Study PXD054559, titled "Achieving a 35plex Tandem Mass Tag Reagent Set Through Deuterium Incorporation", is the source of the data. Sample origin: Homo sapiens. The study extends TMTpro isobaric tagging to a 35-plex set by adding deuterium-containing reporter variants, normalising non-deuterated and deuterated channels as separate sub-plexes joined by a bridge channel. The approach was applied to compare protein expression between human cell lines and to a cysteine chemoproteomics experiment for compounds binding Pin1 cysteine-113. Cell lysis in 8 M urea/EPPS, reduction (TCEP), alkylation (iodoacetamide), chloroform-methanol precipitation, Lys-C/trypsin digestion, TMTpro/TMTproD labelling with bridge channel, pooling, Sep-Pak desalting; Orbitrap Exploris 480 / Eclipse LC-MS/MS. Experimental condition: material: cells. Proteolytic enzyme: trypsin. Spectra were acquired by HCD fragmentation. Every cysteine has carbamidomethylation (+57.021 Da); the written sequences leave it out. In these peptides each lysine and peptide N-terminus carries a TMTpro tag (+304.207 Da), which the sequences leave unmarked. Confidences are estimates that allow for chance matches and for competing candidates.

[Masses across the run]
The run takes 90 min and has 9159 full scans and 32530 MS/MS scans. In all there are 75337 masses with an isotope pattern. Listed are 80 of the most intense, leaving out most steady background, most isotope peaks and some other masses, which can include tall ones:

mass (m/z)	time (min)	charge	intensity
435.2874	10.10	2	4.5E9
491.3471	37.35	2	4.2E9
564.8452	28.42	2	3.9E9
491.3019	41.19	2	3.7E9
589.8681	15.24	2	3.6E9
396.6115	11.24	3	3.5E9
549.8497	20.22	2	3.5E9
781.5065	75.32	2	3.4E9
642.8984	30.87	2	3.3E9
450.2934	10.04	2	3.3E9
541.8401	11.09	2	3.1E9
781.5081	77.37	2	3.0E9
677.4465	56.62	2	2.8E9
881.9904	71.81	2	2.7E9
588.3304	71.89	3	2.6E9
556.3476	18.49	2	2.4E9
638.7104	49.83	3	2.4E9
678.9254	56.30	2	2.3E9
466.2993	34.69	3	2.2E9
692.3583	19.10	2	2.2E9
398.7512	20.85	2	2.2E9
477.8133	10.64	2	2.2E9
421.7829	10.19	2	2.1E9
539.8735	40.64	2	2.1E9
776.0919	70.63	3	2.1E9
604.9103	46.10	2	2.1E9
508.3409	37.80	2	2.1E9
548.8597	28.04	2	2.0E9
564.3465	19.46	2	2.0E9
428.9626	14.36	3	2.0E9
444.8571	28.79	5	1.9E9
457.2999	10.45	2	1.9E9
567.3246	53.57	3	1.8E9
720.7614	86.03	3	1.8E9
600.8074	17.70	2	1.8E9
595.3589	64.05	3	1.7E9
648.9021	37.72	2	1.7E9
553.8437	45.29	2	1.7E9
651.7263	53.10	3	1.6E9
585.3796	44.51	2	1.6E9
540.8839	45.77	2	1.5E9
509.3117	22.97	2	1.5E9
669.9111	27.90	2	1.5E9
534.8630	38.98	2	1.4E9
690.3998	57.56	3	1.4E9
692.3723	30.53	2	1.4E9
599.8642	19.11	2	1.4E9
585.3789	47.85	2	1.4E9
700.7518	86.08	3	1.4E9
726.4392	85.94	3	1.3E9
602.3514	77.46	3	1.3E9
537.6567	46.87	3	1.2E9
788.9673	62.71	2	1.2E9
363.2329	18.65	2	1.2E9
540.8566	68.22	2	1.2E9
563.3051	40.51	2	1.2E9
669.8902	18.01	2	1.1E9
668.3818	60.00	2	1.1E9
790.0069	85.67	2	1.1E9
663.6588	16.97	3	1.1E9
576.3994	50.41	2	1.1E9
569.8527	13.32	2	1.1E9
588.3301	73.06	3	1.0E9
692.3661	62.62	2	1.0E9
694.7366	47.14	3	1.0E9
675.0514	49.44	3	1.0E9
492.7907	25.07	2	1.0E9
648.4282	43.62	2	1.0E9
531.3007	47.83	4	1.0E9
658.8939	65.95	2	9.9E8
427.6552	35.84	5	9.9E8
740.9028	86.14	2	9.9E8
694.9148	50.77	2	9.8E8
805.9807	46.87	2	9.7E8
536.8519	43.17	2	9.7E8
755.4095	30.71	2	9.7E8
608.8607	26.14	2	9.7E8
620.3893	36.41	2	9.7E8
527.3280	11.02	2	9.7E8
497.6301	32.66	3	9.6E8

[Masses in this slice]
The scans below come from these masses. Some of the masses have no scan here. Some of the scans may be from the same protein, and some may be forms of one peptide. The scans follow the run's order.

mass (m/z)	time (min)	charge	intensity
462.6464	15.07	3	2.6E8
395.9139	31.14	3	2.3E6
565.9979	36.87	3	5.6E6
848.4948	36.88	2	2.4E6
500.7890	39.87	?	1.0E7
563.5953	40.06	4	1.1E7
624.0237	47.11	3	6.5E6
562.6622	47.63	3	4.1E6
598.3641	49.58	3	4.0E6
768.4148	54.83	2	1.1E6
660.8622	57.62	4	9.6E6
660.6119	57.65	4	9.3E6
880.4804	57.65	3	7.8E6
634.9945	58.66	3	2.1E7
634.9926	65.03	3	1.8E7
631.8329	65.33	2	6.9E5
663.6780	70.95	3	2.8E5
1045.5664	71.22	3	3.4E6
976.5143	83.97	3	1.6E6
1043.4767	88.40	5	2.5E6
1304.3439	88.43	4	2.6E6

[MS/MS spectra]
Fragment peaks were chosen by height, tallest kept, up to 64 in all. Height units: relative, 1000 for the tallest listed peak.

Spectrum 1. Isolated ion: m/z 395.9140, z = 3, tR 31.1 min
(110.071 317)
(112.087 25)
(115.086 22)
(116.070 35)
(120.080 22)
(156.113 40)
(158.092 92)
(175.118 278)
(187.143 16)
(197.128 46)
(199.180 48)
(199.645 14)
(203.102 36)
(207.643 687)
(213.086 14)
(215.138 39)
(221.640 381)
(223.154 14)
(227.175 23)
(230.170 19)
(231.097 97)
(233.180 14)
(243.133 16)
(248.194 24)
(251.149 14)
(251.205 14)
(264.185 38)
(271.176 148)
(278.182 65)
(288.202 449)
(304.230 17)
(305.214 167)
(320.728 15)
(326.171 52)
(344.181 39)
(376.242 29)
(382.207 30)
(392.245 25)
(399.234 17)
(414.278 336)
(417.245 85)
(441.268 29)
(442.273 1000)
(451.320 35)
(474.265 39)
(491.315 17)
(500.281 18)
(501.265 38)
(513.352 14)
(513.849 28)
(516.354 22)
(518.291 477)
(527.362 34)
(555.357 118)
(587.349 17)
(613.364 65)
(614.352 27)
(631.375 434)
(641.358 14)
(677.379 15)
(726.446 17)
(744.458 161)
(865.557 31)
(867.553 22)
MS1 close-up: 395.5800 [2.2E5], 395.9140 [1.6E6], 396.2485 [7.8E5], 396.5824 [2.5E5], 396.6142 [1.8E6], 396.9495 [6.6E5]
Peak annotations: 175.118 -> y1 +R | 288.202 -> y2 +I | 417.245 -> y3 +E | 518.291 -> y4 +T | 631.375 -> y5 +L | 744.458 -> y6 +L | 442.273 -> b1 +H | 221.640 -> b1²⁺ | 555.357 -> b2 +L | 278.182 -> b2²⁺ | 158.092 -> y1-NH3 | 271.176 -> y2-NH3 | 399.234 -> y3-H2O | 500.281 -> y4-H2O | 501.265 -> y4-NH3 | 613.364 -> y5-H2O | 614.352 -> y5-NH3 | 726.446 -> y6-H2O | 376.242 -> b4-H2O²⁺ | 414.278 -> a1 | 527.362 -> a2 | 187.143 -> internal LT-CO | 197.128 -> internal LT-H2O | 199.180 -> internal LL-CO | 203.102 -> internal TE-CO | 213.086 -> internal TE-H2O | 215.138 -> internal LT | 227.175 -> internal LL | 231.097 -> internal TE | 243.133 -> internal EI | 326.171 -> internal LTE-H2O | 344.181 -> internal LTE | 110.071 -> imm(H) | 112.087 -> imm(R-NH3) | 305.214 -> tag ion
Top candidate: HLLTEIR
Confidence in the match: near certain, 99%
Could also be: none
Source protein: Bifunctional 3'-5' exonuclease/ATP-dependent helicase WRN (WRN, Q14191)

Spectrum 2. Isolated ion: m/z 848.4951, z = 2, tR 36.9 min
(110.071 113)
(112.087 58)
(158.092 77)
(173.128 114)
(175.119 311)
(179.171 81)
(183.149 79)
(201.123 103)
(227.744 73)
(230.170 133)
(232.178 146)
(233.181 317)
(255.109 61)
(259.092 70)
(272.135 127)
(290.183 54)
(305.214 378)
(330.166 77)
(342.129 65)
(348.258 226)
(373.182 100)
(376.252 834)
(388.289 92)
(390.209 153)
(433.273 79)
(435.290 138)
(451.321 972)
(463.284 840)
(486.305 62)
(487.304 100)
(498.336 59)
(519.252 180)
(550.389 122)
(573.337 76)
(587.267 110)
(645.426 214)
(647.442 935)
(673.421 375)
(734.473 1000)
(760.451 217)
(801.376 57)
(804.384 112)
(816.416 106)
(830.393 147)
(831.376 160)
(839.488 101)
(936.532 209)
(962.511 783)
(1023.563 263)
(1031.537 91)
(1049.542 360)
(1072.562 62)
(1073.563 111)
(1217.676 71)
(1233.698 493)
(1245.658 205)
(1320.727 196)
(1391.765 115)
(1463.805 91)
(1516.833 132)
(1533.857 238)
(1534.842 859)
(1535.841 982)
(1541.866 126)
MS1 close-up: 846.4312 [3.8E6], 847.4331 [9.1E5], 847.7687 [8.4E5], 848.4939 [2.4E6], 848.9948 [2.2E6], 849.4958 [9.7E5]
Peak annotations: 451.321 -> y1 +K | 550.389 -> y2 +V | 647.442 -> y3 +P | 734.473 -> y4 +S | 936.532 -> y6 +SD | 1023.563 -> y7 +S | 1233.698 -> y9 +PL | 1320.727 -> y10 +S | 376.252 -> b1 +A | 463.284 -> b2 +S | 673.421 -> b4 +PL | 760.451 -> b5 +S | 962.511 -> b7 +SD | 1049.542 -> b8 +S | 1245.658 -> b10 +PV | 1031.537 -> b8-H2O | 348.258 -> a1 | 435.290 -> a2 | 645.426 -> a4 | 1217.676 -> a10 | 839.488 -> precursor-H2O²⁺ | 173.128 -> internal LS-CO | 201.123 -> internal LS | 587.267 -> internal PLSSDS | 305.214 -> tag ion
Top candidate: ASPLSSDSPVK
Confidence in the match: near certain, 99%
Could also be: none
Source protein: C2 domain-containing protein 2 (C2CD2, Q9Y426)

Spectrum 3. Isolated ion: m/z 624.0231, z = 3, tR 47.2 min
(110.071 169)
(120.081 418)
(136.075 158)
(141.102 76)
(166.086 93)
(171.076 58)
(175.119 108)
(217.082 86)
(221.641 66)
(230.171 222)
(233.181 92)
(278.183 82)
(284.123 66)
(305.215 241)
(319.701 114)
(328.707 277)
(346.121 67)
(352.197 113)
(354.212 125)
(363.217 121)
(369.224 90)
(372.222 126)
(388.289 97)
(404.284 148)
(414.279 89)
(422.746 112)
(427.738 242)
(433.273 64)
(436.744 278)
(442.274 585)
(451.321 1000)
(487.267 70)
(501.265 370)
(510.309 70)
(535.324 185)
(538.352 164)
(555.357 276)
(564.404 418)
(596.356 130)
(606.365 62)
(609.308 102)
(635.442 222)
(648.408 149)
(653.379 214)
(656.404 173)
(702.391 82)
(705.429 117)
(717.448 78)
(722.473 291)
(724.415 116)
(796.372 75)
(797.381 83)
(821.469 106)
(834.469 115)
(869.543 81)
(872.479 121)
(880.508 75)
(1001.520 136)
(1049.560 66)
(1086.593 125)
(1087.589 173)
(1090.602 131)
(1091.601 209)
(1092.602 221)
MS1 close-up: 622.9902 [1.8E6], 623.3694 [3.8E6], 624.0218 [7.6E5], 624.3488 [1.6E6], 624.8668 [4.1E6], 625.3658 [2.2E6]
Peak annotations: 451.321 -> y1 +K | 564.404 -> y2 +L | 635.442 -> y3 +A | 722.473 -> y4 +S | 869.543 -> y5 +F | 442.274 -> b1 +H | 221.641 -> b1²⁺ | 555.357 -> b2 +I | 278.183 -> b2²⁺ | 656.404 -> b3 +T | 328.707 -> b3²⁺ | 372.222 -> b4²⁺ +S | 872.479 -> b5 +E | 436.744 -> b5²⁺ | 1001.520 -> b6 +E | 501.265 -> b6²⁺ | 319.701 -> b3-H2O²⁺ | 363.217 -> b4-H2O²⁺ | 427.738 -> b5-H2O²⁺ | 609.308 -> b8-H2O²⁺ | 414.279 -> a1 | 217.082 -> internal SE | 110.071 -> imm(H) | 120.081 -> imm(F) | 305.215 -> tag ion
Top candidate: HITSEEFSALK
Confidence in the match: near certain, 99%
Could also be: none
Source protein: Phosphatidylinositol-3,5-bisphosphate 3-phosphatase MTMR14 (MTMR14, Q8NCE2)

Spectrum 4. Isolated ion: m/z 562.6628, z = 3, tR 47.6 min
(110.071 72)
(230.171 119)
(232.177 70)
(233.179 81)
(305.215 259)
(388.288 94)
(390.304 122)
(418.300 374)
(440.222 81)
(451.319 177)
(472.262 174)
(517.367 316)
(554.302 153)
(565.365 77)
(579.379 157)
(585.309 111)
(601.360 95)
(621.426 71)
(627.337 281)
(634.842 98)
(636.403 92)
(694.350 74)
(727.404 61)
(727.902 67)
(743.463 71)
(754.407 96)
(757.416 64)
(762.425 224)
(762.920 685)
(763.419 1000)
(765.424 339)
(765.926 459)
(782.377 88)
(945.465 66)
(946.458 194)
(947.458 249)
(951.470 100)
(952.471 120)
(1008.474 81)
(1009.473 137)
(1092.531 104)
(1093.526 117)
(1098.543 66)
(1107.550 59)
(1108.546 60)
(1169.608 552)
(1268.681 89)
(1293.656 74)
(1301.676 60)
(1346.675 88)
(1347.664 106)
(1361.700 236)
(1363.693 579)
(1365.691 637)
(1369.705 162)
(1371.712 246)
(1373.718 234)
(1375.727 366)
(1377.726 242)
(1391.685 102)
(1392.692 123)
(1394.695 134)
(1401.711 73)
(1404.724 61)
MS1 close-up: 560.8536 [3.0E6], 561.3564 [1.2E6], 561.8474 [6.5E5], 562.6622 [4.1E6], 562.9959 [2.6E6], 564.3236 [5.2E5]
Peak annotations: 451.319 -> y1 +K | 579.379 -> y2 +Q | 472.262 -> y6²⁺ | 1169.608 -> y8 +PE | 585.309 -> y8²⁺ | 1268.681 -> y9 +V | 634.842 -> y9²⁺ | 418.300 -> b1 +L | 517.367 -> b2 +V | 743.463 -> b4 +PE | 390.304 -> a1 | 305.215 -> tag ion
Top candidate: LVPEAVGDQK with a sodium ion in place of a proton (+21.982 Da); the site is not settled
Confidence in the match: very likely, 90%
Could also be: none
Source protein: Cysteine--tRNA ligase, cytoplasmic (CARS1, P49589)

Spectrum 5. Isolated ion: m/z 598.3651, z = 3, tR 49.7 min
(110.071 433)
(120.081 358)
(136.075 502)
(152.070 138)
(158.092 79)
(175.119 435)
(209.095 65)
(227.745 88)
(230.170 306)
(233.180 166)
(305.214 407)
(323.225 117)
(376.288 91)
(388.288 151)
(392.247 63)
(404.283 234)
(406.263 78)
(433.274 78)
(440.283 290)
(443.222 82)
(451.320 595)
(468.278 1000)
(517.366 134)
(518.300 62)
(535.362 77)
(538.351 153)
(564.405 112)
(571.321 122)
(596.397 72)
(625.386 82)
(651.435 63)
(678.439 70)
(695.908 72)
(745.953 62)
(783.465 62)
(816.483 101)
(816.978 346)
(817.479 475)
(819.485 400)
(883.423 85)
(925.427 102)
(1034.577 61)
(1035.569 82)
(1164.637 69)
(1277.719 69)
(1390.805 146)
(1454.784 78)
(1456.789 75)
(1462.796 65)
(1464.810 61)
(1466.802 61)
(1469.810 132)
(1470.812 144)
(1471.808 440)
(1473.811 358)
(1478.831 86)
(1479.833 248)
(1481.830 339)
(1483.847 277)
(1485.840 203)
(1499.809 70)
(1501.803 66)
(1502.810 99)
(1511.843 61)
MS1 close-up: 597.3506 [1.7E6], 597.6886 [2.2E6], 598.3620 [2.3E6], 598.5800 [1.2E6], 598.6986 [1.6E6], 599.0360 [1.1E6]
Peak annotations: 175.119 -> y1 +R | 1034.577 -> y5 | 404.283 -> b1 +V | 517.366 -> b2 +I | 596.397 -> b5²⁺ +IEK | 158.092 -> y1-NH3 | 376.288 -> a1 | 136.075 -> imm(Y) | 305.214 -> tag ion
Top candidate: VIIEKYYTR
Confidence in the match: very likely, 90%
Could also be: none
Source protein: Small ribosomal subunit protein eS17 (RPS17, P08708)

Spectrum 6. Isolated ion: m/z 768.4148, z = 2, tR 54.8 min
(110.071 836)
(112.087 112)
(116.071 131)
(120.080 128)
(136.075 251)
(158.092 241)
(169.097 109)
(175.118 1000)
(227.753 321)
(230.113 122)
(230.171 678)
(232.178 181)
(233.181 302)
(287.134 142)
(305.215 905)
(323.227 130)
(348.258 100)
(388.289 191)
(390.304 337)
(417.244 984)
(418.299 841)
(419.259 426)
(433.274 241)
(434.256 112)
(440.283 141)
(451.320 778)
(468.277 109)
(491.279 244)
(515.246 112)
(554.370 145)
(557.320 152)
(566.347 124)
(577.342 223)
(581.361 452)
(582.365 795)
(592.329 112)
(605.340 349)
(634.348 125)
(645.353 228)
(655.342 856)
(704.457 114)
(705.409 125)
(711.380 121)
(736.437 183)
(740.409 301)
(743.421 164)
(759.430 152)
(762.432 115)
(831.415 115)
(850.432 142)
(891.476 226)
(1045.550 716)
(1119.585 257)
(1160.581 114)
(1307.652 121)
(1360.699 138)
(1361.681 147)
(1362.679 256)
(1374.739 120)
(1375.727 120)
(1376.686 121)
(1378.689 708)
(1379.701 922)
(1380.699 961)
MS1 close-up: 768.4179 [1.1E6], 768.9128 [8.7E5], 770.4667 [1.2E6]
Peak annotations: 175.118 -> y1 +R | 417.244 -> y3 +LE | 645.353 -> y5 +LD | 831.415 -> y7 +GE | 1045.550 -> y9 +TL | 1160.581 -> y10 +D | 491.279 -> b2 +AD | 592.329 -> b3 +T | 705.409 -> b4 +L | 762.432 -> b5 +G | 891.476 -> b6 +E | 1119.585 -> b8 +LD | 158.092 -> y1-NH3 | 287.134 -> y2-NH3 | 515.246 -> y4-NH3 | 348.258 -> a1 | 112.087 -> imm(R-NH3) | 305.215 -> tag ion
Top candidate: ADTLGELDLER
Confidence in the match: near certain, 99%
Could also be: none
Source protein: Acyl-coenzyme A thioesterase 1 (ACOT1, Q86TX2) (or a close relative)

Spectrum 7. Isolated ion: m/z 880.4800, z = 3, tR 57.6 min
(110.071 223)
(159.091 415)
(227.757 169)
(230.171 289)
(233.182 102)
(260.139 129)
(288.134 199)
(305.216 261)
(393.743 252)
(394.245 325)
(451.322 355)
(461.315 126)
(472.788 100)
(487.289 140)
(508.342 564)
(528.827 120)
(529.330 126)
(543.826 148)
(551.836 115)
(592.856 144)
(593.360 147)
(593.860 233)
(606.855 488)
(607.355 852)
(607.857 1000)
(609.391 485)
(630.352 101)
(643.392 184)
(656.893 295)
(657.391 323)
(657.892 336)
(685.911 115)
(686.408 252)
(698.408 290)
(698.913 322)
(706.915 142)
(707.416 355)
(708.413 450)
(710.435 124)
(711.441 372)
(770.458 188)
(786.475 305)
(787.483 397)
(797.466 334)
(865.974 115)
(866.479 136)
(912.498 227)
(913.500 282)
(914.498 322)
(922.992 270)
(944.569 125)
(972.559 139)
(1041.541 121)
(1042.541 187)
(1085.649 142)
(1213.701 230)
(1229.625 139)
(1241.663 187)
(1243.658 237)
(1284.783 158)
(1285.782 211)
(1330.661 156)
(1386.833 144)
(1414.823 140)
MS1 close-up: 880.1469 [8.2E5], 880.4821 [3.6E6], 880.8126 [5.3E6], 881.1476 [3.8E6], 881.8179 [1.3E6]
Peak annotations: 451.322 -> y1 +K | 508.342 -> y2 +G | 609.391 -> y3 +T | 710.435 -> y4 +T | 797.466 -> y5 +S | 912.498 -> y6 +D | 1041.541 -> y7 +E | 461.315 -> b1 +R | 786.475 -> b4 +LPD | 393.743 -> b4²⁺ | 606.855 -> b8²⁺ | 706.915 -> b10²⁺ +VT | 698.408 -> b10-NH3²⁺ | 159.091 -> imm(W) | 305.216 -> tag ion | 698.913 -> b10-NH3²⁺+i
Top candidate: RLPDGQLQVTWEDSTTGK
Confidence in the match: near certain, 99%
Could also be: none
Source protein: Thioredoxin reductase 2, mitochondrial (TXNRD2, Q9NNW7)

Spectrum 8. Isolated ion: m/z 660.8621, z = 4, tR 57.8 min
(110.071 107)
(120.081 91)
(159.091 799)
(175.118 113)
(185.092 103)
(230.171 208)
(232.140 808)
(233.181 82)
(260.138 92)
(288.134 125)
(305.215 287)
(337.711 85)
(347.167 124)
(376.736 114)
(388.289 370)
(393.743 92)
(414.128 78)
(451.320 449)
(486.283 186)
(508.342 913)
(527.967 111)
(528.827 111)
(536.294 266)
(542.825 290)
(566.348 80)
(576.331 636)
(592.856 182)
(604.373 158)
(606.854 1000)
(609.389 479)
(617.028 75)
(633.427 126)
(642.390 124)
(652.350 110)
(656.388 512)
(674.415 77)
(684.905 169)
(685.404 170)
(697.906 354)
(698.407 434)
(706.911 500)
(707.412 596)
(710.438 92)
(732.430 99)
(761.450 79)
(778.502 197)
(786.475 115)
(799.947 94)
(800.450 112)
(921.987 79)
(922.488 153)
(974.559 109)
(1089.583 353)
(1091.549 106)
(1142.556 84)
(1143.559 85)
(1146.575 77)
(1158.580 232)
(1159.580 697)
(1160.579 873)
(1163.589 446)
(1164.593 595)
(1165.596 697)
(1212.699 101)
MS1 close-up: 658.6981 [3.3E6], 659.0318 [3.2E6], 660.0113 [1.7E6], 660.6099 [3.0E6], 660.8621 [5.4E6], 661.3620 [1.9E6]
Peak annotations: 451.320 -> y1 +K | 508.342 -> y2 +G | 609.389 -> y3 +T | 710.438 -> y4 +T | 786.475 -> b4 | 393.743 -> b4²⁺ | 486.283 -> b6²⁺ +GQ | 542.825 -> b7²⁺ +L | 1212.699 -> b8 +Q | 606.854 -> b8²⁺ | 656.388 -> b9²⁺ +V | 706.911 -> b10²⁺ +T | 799.947 -> b11²⁺ +W | 921.987 -> b13²⁺ +ED | 697.906 -> b10-H2O²⁺ | 159.091 -> imm(W) | 305.215 -> tag ion | 698.407 -> b10-H2O²⁺+i | 707.412 -> b10²⁺+i | 800.450 -> b11²⁺+i | 922.488 -> b13²⁺+i
Top candidate: RLPDGQLQVTWEDSTTGK with an M+1 precursor
Confidence in the match: near certain, 99%
Could also be: none
Source protein: Thioredoxin reductase 2, mitochondrial (TXNRD2, Q9NNW7)

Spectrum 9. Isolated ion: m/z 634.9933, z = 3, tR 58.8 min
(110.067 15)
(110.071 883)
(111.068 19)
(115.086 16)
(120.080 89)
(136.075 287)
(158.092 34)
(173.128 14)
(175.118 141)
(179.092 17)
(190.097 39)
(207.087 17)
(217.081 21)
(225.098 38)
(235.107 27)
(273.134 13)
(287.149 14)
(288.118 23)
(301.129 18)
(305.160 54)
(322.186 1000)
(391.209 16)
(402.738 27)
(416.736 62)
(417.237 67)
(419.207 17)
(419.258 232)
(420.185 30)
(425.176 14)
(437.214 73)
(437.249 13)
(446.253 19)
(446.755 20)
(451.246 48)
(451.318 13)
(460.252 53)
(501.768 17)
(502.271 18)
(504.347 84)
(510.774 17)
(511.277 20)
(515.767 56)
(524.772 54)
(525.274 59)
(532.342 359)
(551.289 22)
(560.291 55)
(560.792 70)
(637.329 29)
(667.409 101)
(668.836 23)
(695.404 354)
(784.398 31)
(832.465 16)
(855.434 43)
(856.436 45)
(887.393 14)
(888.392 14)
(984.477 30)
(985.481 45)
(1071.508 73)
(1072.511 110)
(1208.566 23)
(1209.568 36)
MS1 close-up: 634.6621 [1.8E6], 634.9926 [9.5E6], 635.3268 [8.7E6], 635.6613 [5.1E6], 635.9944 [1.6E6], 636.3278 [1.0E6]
Peak annotations: 175.118 -> y1 +R | 322.186 -> y2 +F | 437.214 -> y3 +N[Deamidated] | 637.329 -> y5 +SI | 784.398 -> y6 +F | 855.434 -> y7 +A | 984.477 -> y8 +E | 1071.508 -> y9 +S | 1208.566 -> y10 +H | 419.258 -> b1 +N | 532.342 -> b2 +L | 695.404 -> b3 +Y | 832.465 -> b4 +H | 416.736 -> b4²⁺ | 460.252 -> b5²⁺ +S | 524.772 -> b6²⁺ +E | 560.291 -> b7²⁺ +A | 158.092 -> y1-NH3 | 305.160 -> y2-NH3 | 420.185 -> y3-NH3 | 451.246 -> b5-H2O²⁺ | 515.767 -> b6-H2O²⁺ | 551.289 -> b7-H2O²⁺ | 504.347 -> a2 | 667.409 -> a3 | 207.087 -> internal HS-H2O | 217.081 -> internal SE | 225.098 -> internal HS | 235.107 -> internal FS | 273.134 -> internal YH-CO | 288.118 -> internal SEA | 301.129 -> internal YH | 425.176 -> internal HSEA | 110.071 -> imm(H) | 120.080 -> imm(F) | 136.075 -> imm(Y) | 417.237 -> b4²⁺+i | 525.274 -> b6²⁺+i | 560.792 -> b7²⁺+i | 856.436 -> y7+i
Top candidate: NLYHSEAFSIN[Deamidated]FR
Confidence in the match: near certain, 99%
Could also be: none
Source protein: Alpha-1-antiproteinase (SERPINA1, P34955, Bos taurus), a common contaminant

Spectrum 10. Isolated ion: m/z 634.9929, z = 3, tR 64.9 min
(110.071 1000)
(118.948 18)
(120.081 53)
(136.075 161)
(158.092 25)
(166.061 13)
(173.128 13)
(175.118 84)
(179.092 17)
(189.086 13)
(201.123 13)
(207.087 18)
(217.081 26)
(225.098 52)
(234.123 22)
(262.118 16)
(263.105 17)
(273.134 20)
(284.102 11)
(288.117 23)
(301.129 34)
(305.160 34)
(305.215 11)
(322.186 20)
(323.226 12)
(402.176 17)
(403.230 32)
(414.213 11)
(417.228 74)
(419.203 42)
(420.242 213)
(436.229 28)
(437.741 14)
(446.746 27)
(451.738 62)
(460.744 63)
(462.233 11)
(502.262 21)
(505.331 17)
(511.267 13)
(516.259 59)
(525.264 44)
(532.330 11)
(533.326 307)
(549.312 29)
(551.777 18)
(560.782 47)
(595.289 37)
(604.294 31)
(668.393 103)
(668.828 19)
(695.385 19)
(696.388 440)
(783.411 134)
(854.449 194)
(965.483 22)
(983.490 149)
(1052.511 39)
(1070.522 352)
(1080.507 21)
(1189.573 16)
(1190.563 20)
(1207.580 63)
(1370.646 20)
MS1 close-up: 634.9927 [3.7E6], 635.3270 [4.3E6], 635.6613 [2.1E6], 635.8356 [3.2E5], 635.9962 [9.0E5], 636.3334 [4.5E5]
Peak annotations: 175.118 -> y1 +R | 322.186 -> y2 +F | 436.229 -> y3 +N | 549.312 -> y4 +I | 783.411 -> y6 +FS | 854.449 -> y7 +A | 983.490 -> y8 +E | 1070.522 -> y9 +S | 1207.580 -> y10 +H | 604.294 -> y10²⁺ | 1370.646 -> y11 +Y | 420.242 -> b1 +N[Deamidated] | 533.326 -> b2 +L | 696.388 -> b3 +Y | 417.228 -> b4²⁺ +H | 460.744 -> b5²⁺ +S | 525.264 -> b6²⁺ +E | 560.782 -> b7²⁺ +A | 158.092 -> y1-NH3 | 305.160 -> y2-NH3 | 419.203 -> y3-NH3 | 965.483 -> y8-H2O | 1052.511 -> y9-H2O | 1189.573 -> y10-H2O | 1190.563 -> y10-NH3 | 595.289 -> y10-H2O²⁺ | 451.738 -> b5-H2O²⁺ | 516.259 -> b6-H2O²⁺ | 551.777 -> b7-H2O²⁺ | 668.828 -> b9-H2O²⁺ | 505.331 -> a2 | 668.393 -> a3 | 173.128 -> internal SI-CO | 189.086 -> internal SE-CO | 201.123 -> internal SI | 207.087 -> internal HS-H2O | 217.081 -> internal SE | 225.098 -> internal HS | 234.123 -> internal NF-CO | 262.118 -> internal NF | 273.134 -> internal YH-CO | 288.117 -> internal SEA | 301.129 -> internal YH | 414.213 -> internal LYH | 462.233 -> internal FSIN | 110.071 -> imm(H) | 120.081 -> imm(F) | 136.075 -> imm(Y) | 305.215 -> tag ion
Top candidate: N[Deamidated]LYHSEAFSINFR
Confidence in the match: near certain, 99%
Could also be: none
Source protein: Alpha-1-antiproteinase (SERPINA1, P34955, Bos taurus), a common contaminant

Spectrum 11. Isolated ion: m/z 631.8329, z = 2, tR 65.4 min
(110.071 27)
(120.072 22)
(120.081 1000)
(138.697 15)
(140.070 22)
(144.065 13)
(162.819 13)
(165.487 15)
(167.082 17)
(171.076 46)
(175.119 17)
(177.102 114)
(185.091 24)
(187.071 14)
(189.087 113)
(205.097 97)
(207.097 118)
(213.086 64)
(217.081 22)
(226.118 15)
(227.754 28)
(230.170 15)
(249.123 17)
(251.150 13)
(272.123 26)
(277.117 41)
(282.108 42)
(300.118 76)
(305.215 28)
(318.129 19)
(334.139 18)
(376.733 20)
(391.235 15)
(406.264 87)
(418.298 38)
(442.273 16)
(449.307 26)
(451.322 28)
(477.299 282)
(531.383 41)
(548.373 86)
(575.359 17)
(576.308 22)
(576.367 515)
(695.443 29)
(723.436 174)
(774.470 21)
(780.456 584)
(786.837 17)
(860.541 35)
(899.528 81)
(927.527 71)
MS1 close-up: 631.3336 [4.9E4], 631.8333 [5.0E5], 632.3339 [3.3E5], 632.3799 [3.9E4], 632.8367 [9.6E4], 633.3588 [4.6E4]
Peak annotations: nothing assigned
Top candidate: none found

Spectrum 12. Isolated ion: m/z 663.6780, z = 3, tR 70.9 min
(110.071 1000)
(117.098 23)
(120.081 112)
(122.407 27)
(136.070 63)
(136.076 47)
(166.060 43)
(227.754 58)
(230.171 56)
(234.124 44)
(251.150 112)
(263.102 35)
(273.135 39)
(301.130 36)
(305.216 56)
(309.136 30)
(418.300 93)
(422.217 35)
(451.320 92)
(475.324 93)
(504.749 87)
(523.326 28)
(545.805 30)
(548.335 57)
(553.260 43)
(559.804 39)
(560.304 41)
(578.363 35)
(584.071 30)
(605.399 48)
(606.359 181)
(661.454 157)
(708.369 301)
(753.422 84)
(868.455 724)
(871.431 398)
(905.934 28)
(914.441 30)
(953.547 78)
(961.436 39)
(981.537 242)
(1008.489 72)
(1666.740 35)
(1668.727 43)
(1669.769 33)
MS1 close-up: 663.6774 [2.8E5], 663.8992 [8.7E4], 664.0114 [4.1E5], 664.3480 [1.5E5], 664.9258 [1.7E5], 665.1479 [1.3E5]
Peak annotations: 451.320 -> y1 +K | 548.335 -> y2 +D[Dehydrated] | 708.369 -> y3 +C | 871.431 -> y4 +Y | 1008.489 -> y5 +H | 504.749 -> y5²⁺ | 418.300 -> b1 +L | 475.324 -> b2 +G | 606.359 -> b3 +M | 753.422 -> b4 +F | 868.455 -> b5 +D | 981.537 -> b6 +L | 559.804 -> b7²⁺ +H | 578.363 -> a3 | 953.547 -> a6 | 251.150 -> internal LH | 263.102 -> internal FD | 273.135 -> internal HY-CO | 301.130 -> internal HY | 110.071 -> imm(H) | 120.081 -> imm(F) | 136.076 -> imm(Y) | 305.216 -> tag ion | 560.304 -> b7²⁺+i
Top candidate: LGMFDLHYCD[Dehydrated]K
Confidence in the match: very likely, 90%
Could also be: none
Source protein: Alpha-1-antiproteinase (SERPINA1, P34955, Bos taurus), a common contaminant

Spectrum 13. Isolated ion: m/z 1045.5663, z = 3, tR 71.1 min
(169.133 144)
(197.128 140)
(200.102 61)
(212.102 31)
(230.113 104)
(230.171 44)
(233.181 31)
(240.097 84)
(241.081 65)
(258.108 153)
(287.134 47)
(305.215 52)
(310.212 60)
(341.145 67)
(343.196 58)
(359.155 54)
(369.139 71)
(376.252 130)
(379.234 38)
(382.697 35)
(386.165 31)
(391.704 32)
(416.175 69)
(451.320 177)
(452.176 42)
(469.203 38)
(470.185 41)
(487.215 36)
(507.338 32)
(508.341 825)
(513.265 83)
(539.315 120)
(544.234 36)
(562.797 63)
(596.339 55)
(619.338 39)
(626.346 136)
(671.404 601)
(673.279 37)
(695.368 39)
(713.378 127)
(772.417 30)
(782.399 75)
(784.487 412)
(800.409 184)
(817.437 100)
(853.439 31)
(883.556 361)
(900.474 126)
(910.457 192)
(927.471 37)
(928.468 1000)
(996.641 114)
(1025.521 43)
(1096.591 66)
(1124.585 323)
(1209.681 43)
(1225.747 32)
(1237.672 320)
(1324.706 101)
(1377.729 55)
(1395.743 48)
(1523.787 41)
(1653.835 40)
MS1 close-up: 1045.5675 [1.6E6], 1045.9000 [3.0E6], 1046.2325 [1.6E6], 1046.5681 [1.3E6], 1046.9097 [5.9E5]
Peak annotations: 451.320 -> y1 +K | 508.341 -> y2 +G | 671.404 -> y3 +Y | 784.487 -> y4 +L | 883.556 -> y5 +V | 996.641 -> y6 +I | 1225.747 -> y8 +TQ | 376.252 -> b1 +A | 539.315 -> b2 +Y | 626.346 -> b3 +S | 713.378 -> b4 +S | 800.409 -> b5 +S | 928.468 -> b6 +Q | 1025.521 -> b7 +P | 1124.585 -> b8 +V | 1237.672 -> b9 +I | 1324.706 -> b10 +S | 1395.743 -> b11 +A | 1523.787 -> b12 +Q | 695.368 -> b4-H2O | 782.399 -> b5-H2O | 910.457 -> b6-H2O | 1377.729 -> b11-H2O | 772.417 -> a5 | 900.474 -> a6 | 1096.591 -> a8 | 1209.681 -> a9 | 169.133 -> internal PV-CO | 197.128 -> internal PV | 200.102 -> internal AQ | 212.102 -> internal TQ-H2O | 230.113 -> internal TQ | 240.097 -> internal QE-H2O | 258.108 -> internal QE | 287.134 -> internal SAQ | 310.212 -> internal PVI | 341.145 -> internal QET-H2O | 343.196 -> internal TQI | 359.155 -> internal QET | 386.165 -> internal QEQ | 416.175 -> internal SAQE | 487.215 -> internal QETQ | 596.339 -> internal PVISAQ | 305.215 -> tag ion
Top candidate: AYSSSQPVISAQEQETQIVLYGK
Confidence in the match: near certain, 99%
Could also be: none
Source protein: Bifunctional 3'-5' exonuclease/ATP-dependent helicase WRN (WRN, Q14191)

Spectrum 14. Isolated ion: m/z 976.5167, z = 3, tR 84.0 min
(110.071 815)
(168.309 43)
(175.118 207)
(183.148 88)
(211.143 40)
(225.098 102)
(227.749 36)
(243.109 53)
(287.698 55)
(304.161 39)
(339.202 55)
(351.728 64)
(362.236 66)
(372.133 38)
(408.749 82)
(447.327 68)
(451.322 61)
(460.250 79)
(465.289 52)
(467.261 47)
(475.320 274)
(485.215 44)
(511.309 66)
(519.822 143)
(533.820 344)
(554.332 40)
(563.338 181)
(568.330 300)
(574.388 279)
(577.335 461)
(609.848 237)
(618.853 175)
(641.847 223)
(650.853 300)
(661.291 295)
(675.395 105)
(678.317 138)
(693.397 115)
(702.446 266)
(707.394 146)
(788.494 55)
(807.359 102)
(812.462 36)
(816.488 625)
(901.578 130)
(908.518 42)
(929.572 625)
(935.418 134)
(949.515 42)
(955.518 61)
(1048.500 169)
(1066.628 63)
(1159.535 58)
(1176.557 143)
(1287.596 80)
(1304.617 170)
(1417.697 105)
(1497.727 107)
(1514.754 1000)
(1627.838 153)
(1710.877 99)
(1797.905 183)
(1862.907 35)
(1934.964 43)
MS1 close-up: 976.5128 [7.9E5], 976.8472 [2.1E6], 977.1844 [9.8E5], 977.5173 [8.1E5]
Peak annotations: 175.118 -> y1 +R | 304.161 -> y2 +E | 460.250 -> y4 +GV | 678.317 -> y5 +W[Dioxidation] | 807.359 -> y6 +E | 935.418 -> y7 +Q | 1048.500 -> y8 +L | 1176.557 -> y9 +Q | 1304.617 -> y10 +Q | 1417.697 -> y11 +I | 1514.754 -> y12 +P | 1627.838 -> y13 +L | 362.236 -> b1 +G | 475.320 -> b2 +I | 574.388 -> b3 +V | 702.446 -> b4 +Q | 816.488 -> b5 +N | 929.572 -> b6 +L | 1066.628 -> b7 +H | 533.820 -> b7²⁺ | 577.335 -> b8²⁺ +S | 650.853 -> b9²⁺ +M[Oxidation] | 707.394 -> b10²⁺ +L | 812.462 -> b12²⁺ +PI | 661.291 -> y5-NH3 | 1159.535 -> y9-NH3 | 1287.596 -> y10-NH3 | 1497.727 -> y12-NH3 | 1710.877 -> y14-CH4SO | 1797.905 -> y15-CH4SO | 1934.964 -> y16-CH4SO | 568.330 -> b8-H2O²⁺ | 641.847 -> b9-H2O²⁺ | 447.327 -> a2 | 788.494 -> a5 | 901.578 -> a6 | 183.148 -> internal LP-CO | 211.143 -> internal LP | 225.098 -> internal HS | 243.109 -> internal QN | 339.202 -> internal PIQ | 372.133 -> internal HSM[Oxidation] | 467.261 -> internal PIQQ | 485.215 -> internal LHSM[Oxidation] | 110.071 -> imm(H)
Top candidate: GIVQNLHSM[Oxidation]LPIQQLQEW[Dioxidation]GVER
Confidence in the match: very likely, 90%
Could also be: none
Source protein: Sedoheptulokinase (SHPK, Q9UHJ6)

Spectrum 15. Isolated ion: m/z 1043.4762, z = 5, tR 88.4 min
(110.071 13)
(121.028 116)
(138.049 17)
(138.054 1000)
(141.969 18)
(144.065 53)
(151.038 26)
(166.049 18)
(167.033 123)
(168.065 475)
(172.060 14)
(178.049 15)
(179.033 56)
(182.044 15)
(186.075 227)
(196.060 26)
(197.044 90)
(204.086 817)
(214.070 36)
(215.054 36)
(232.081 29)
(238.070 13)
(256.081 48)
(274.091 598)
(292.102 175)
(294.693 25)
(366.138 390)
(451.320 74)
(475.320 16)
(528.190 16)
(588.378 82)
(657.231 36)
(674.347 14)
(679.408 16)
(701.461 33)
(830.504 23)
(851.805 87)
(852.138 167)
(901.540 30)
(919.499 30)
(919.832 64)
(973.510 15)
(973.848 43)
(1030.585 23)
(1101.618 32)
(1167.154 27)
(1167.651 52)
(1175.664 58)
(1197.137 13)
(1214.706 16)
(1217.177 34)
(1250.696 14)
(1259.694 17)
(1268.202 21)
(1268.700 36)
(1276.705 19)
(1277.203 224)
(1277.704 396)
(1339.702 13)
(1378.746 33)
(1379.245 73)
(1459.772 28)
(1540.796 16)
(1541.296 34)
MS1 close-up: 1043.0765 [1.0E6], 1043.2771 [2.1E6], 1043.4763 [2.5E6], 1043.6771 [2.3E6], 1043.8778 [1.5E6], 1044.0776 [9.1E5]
Peak annotations: 451.320 -> y1 +K | 588.378 -> y2 +H | 294.693 -> y2²⁺ | 701.461 -> y3 +I | 830.504 -> y4 +E | 901.540 -> y5 +A | 1030.585 -> y6 +E | 1101.618 -> y7 +A | 1214.706 -> y8 +L | 475.320 -> b2 +GL | 679.408 -> b4 +GF | 138.054 -> ox HexNAc fragment | 144.065 -> ox HexNAc fragment | 168.065 -> ox HexNAc-2H2O | 186.075 -> ox HexNAc-H2O | 204.086 -> ox HexNAc | 274.091 -> ox NeuAc-H2O | 292.102 -> ox NeuAc | 366.138 -> ox HexHexNAc | 528.190 -> ox Hex2HexNAc | 657.231 -> ox HexHexNAcNeuAc | 851.805 -> Y1³⁺ | 919.499 -> Y2³⁺ | 973.510 -> Y3³⁺ | 1175.664 -> Y0²⁺ | 1277.203 -> Y1²⁺ | 1378.746 -> Y2²⁺ | 1459.772 -> Y3²⁺ | 1540.796 -> Y4²⁺ | 110.071 -> imm(H) | 852.138 -> Y1³⁺+i | 919.832 -> Y2³⁺+i | 973.848 -> Y3³⁺+i | 1277.704 -> Y1²⁺+i | 1379.245 -> Y2²⁺+i | 1541.296 -> Y4²⁺+i
Top candidate: GLGFN[Glycan:HexNAc5Hex6NeuAc3]LTELAEAEIHK with an M+2 precursor
Confidence in the match: very likely, 90%
Could also be: none
Source protein: Alpha-1-antiproteinase (SERPINA1, P34955, Bos taurus), a common contaminant

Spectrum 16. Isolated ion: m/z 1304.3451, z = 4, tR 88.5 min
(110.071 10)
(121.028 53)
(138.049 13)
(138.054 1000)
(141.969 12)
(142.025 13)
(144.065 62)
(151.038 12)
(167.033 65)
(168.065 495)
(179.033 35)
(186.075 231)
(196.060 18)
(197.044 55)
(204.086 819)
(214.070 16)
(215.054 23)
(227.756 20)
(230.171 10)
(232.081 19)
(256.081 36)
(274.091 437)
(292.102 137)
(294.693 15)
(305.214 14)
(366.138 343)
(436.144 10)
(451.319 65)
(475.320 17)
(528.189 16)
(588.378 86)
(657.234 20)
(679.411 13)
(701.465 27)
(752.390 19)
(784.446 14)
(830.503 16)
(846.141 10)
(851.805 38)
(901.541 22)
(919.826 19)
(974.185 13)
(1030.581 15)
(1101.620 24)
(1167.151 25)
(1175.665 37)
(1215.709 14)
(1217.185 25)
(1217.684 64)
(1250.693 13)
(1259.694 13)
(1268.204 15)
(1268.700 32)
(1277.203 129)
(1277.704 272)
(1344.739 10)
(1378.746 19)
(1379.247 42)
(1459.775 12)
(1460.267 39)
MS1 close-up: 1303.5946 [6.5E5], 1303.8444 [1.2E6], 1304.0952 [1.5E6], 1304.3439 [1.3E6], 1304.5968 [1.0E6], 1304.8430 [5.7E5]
Peak annotations: 451.319 -> y1 +K | 588.378 -> y2 +H | 294.693 -> y2²⁺ | 701.465 -> y3 +I | 830.503 -> y4 +E | 901.541 -> y5 +A | 1030.581 -> y6 +E | 1101.620 -> y7 +A | 475.320 -> b2 +GL | 679.411 -> b4 +GF | 138.054 -> ox HexNAc fragment | 144.065 -> ox HexNAc fragment | 168.065 -> ox HexNAc-2H2O | 186.075 -> ox HexNAc-H2O | 204.086 -> ox HexNAc | 366.138 -> ox HexHexNAc | 528.189 -> ox Hex2HexNAc | 851.805 -> Y1³⁺ | 1175.665 -> Y0²⁺ | 1277.203 -> Y1²⁺ | 1378.746 -> Y2²⁺ | 1459.775 -> Y3²⁺ | 110.071 -> imm(H) | 305.214 -> tag ion | 1277.704 -> Y1²⁺+i | 1379.247 -> Y2²⁺+i | 1460.267 -> Y3²⁺+i
Top candidate: GLGFNLTELAEAEIHK plus an N-glycan near 2864 Da; its composition is open
Confidence in the match: very likely, 90%
Could also be: none
Source protein: Alpha-1-antiproteinase (SERPINA1, P34955, Bos taurus), a common contaminant

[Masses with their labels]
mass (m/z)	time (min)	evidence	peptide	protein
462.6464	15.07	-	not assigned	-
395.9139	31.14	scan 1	HLLTEIR	WRN
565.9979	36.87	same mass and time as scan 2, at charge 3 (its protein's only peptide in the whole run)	ASPLSSDSPVK	C2CD2 (rests on one peptide)
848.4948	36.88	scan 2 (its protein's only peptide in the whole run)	ASPLSSDSPVK	C2CD2 (rests on one peptide)
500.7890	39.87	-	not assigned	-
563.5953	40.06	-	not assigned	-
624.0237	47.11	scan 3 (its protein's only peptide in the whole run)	HITSEEFSALK	MTMR14 (rests on one peptide)
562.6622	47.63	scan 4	LVPEAVGDQK with a sodium ion in place of a proton (+21.982 Da); the site is not settled	CARS1
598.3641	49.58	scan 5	VIIEKYYTR	RPS17
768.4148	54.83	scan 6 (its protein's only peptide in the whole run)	ADTLGELDLER	ACOT1 (or a close relative) (rests on one peptide)
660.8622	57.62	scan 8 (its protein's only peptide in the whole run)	RLPDGQLQVTWEDSTTGK with an M+1 precursor	TXNRD2 (rests on one peptide)
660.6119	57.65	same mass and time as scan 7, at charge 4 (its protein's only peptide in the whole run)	RLPDGQLQVTWEDSTTGK	TXNRD2 (rests on one peptide)
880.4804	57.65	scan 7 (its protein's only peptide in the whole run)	RLPDGQLQVTWEDSTTGK	TXNRD2 (rests on one peptide)
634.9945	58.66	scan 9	NLYHSEAFSIN[Deamidated]FR	SERPINA1 of Bos taurus, a contaminant
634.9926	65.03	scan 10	N[Deamidated]LYHSEAFSINFR	SERPINA1 of Bos taurus, a contaminant
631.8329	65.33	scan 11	not assigned	-
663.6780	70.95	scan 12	LGMFDLHYCD[Dehydrated]K	SERPINA1 of Bos taurus, a contaminant
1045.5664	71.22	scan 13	AYSSSQPVISAQEQETQIVLYGK	WRN
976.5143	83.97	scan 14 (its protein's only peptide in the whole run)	GIVQNLHSM[Oxidation]LPIQQLQEW[Dioxidation]GVER	SHPK (rests on one peptide)
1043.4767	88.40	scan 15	GLGFN[Glycan:HexNAc5Hex6NeuAc3]LTELAEAEIHK with an M+2 precursor	SERPINA1 of Bos taurus, a contaminant
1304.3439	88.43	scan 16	GLGFNLTELAEAEIHK plus an N-glycan near 2864 Da; its composition is open	SERPINA1 of Bos taurus, a contaminant

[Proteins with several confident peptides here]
- Scans 1 and 13: 2 peptides of Bifunctional 3'-5' exonuclease/ATP-dependent helicase WRN (WRN, Q14191). These scans cover residues 878-884 and 1137-1159 of its 1432 residues.
- Scans 9, 10, 12, 15 and 16: 3 peptides of Alpha-1-antiproteinase (SERPINA1, P34955, Bos taurus), a common contaminant. These scans cover residues 101-116, 158-170 and 246-256 of its 416 residues.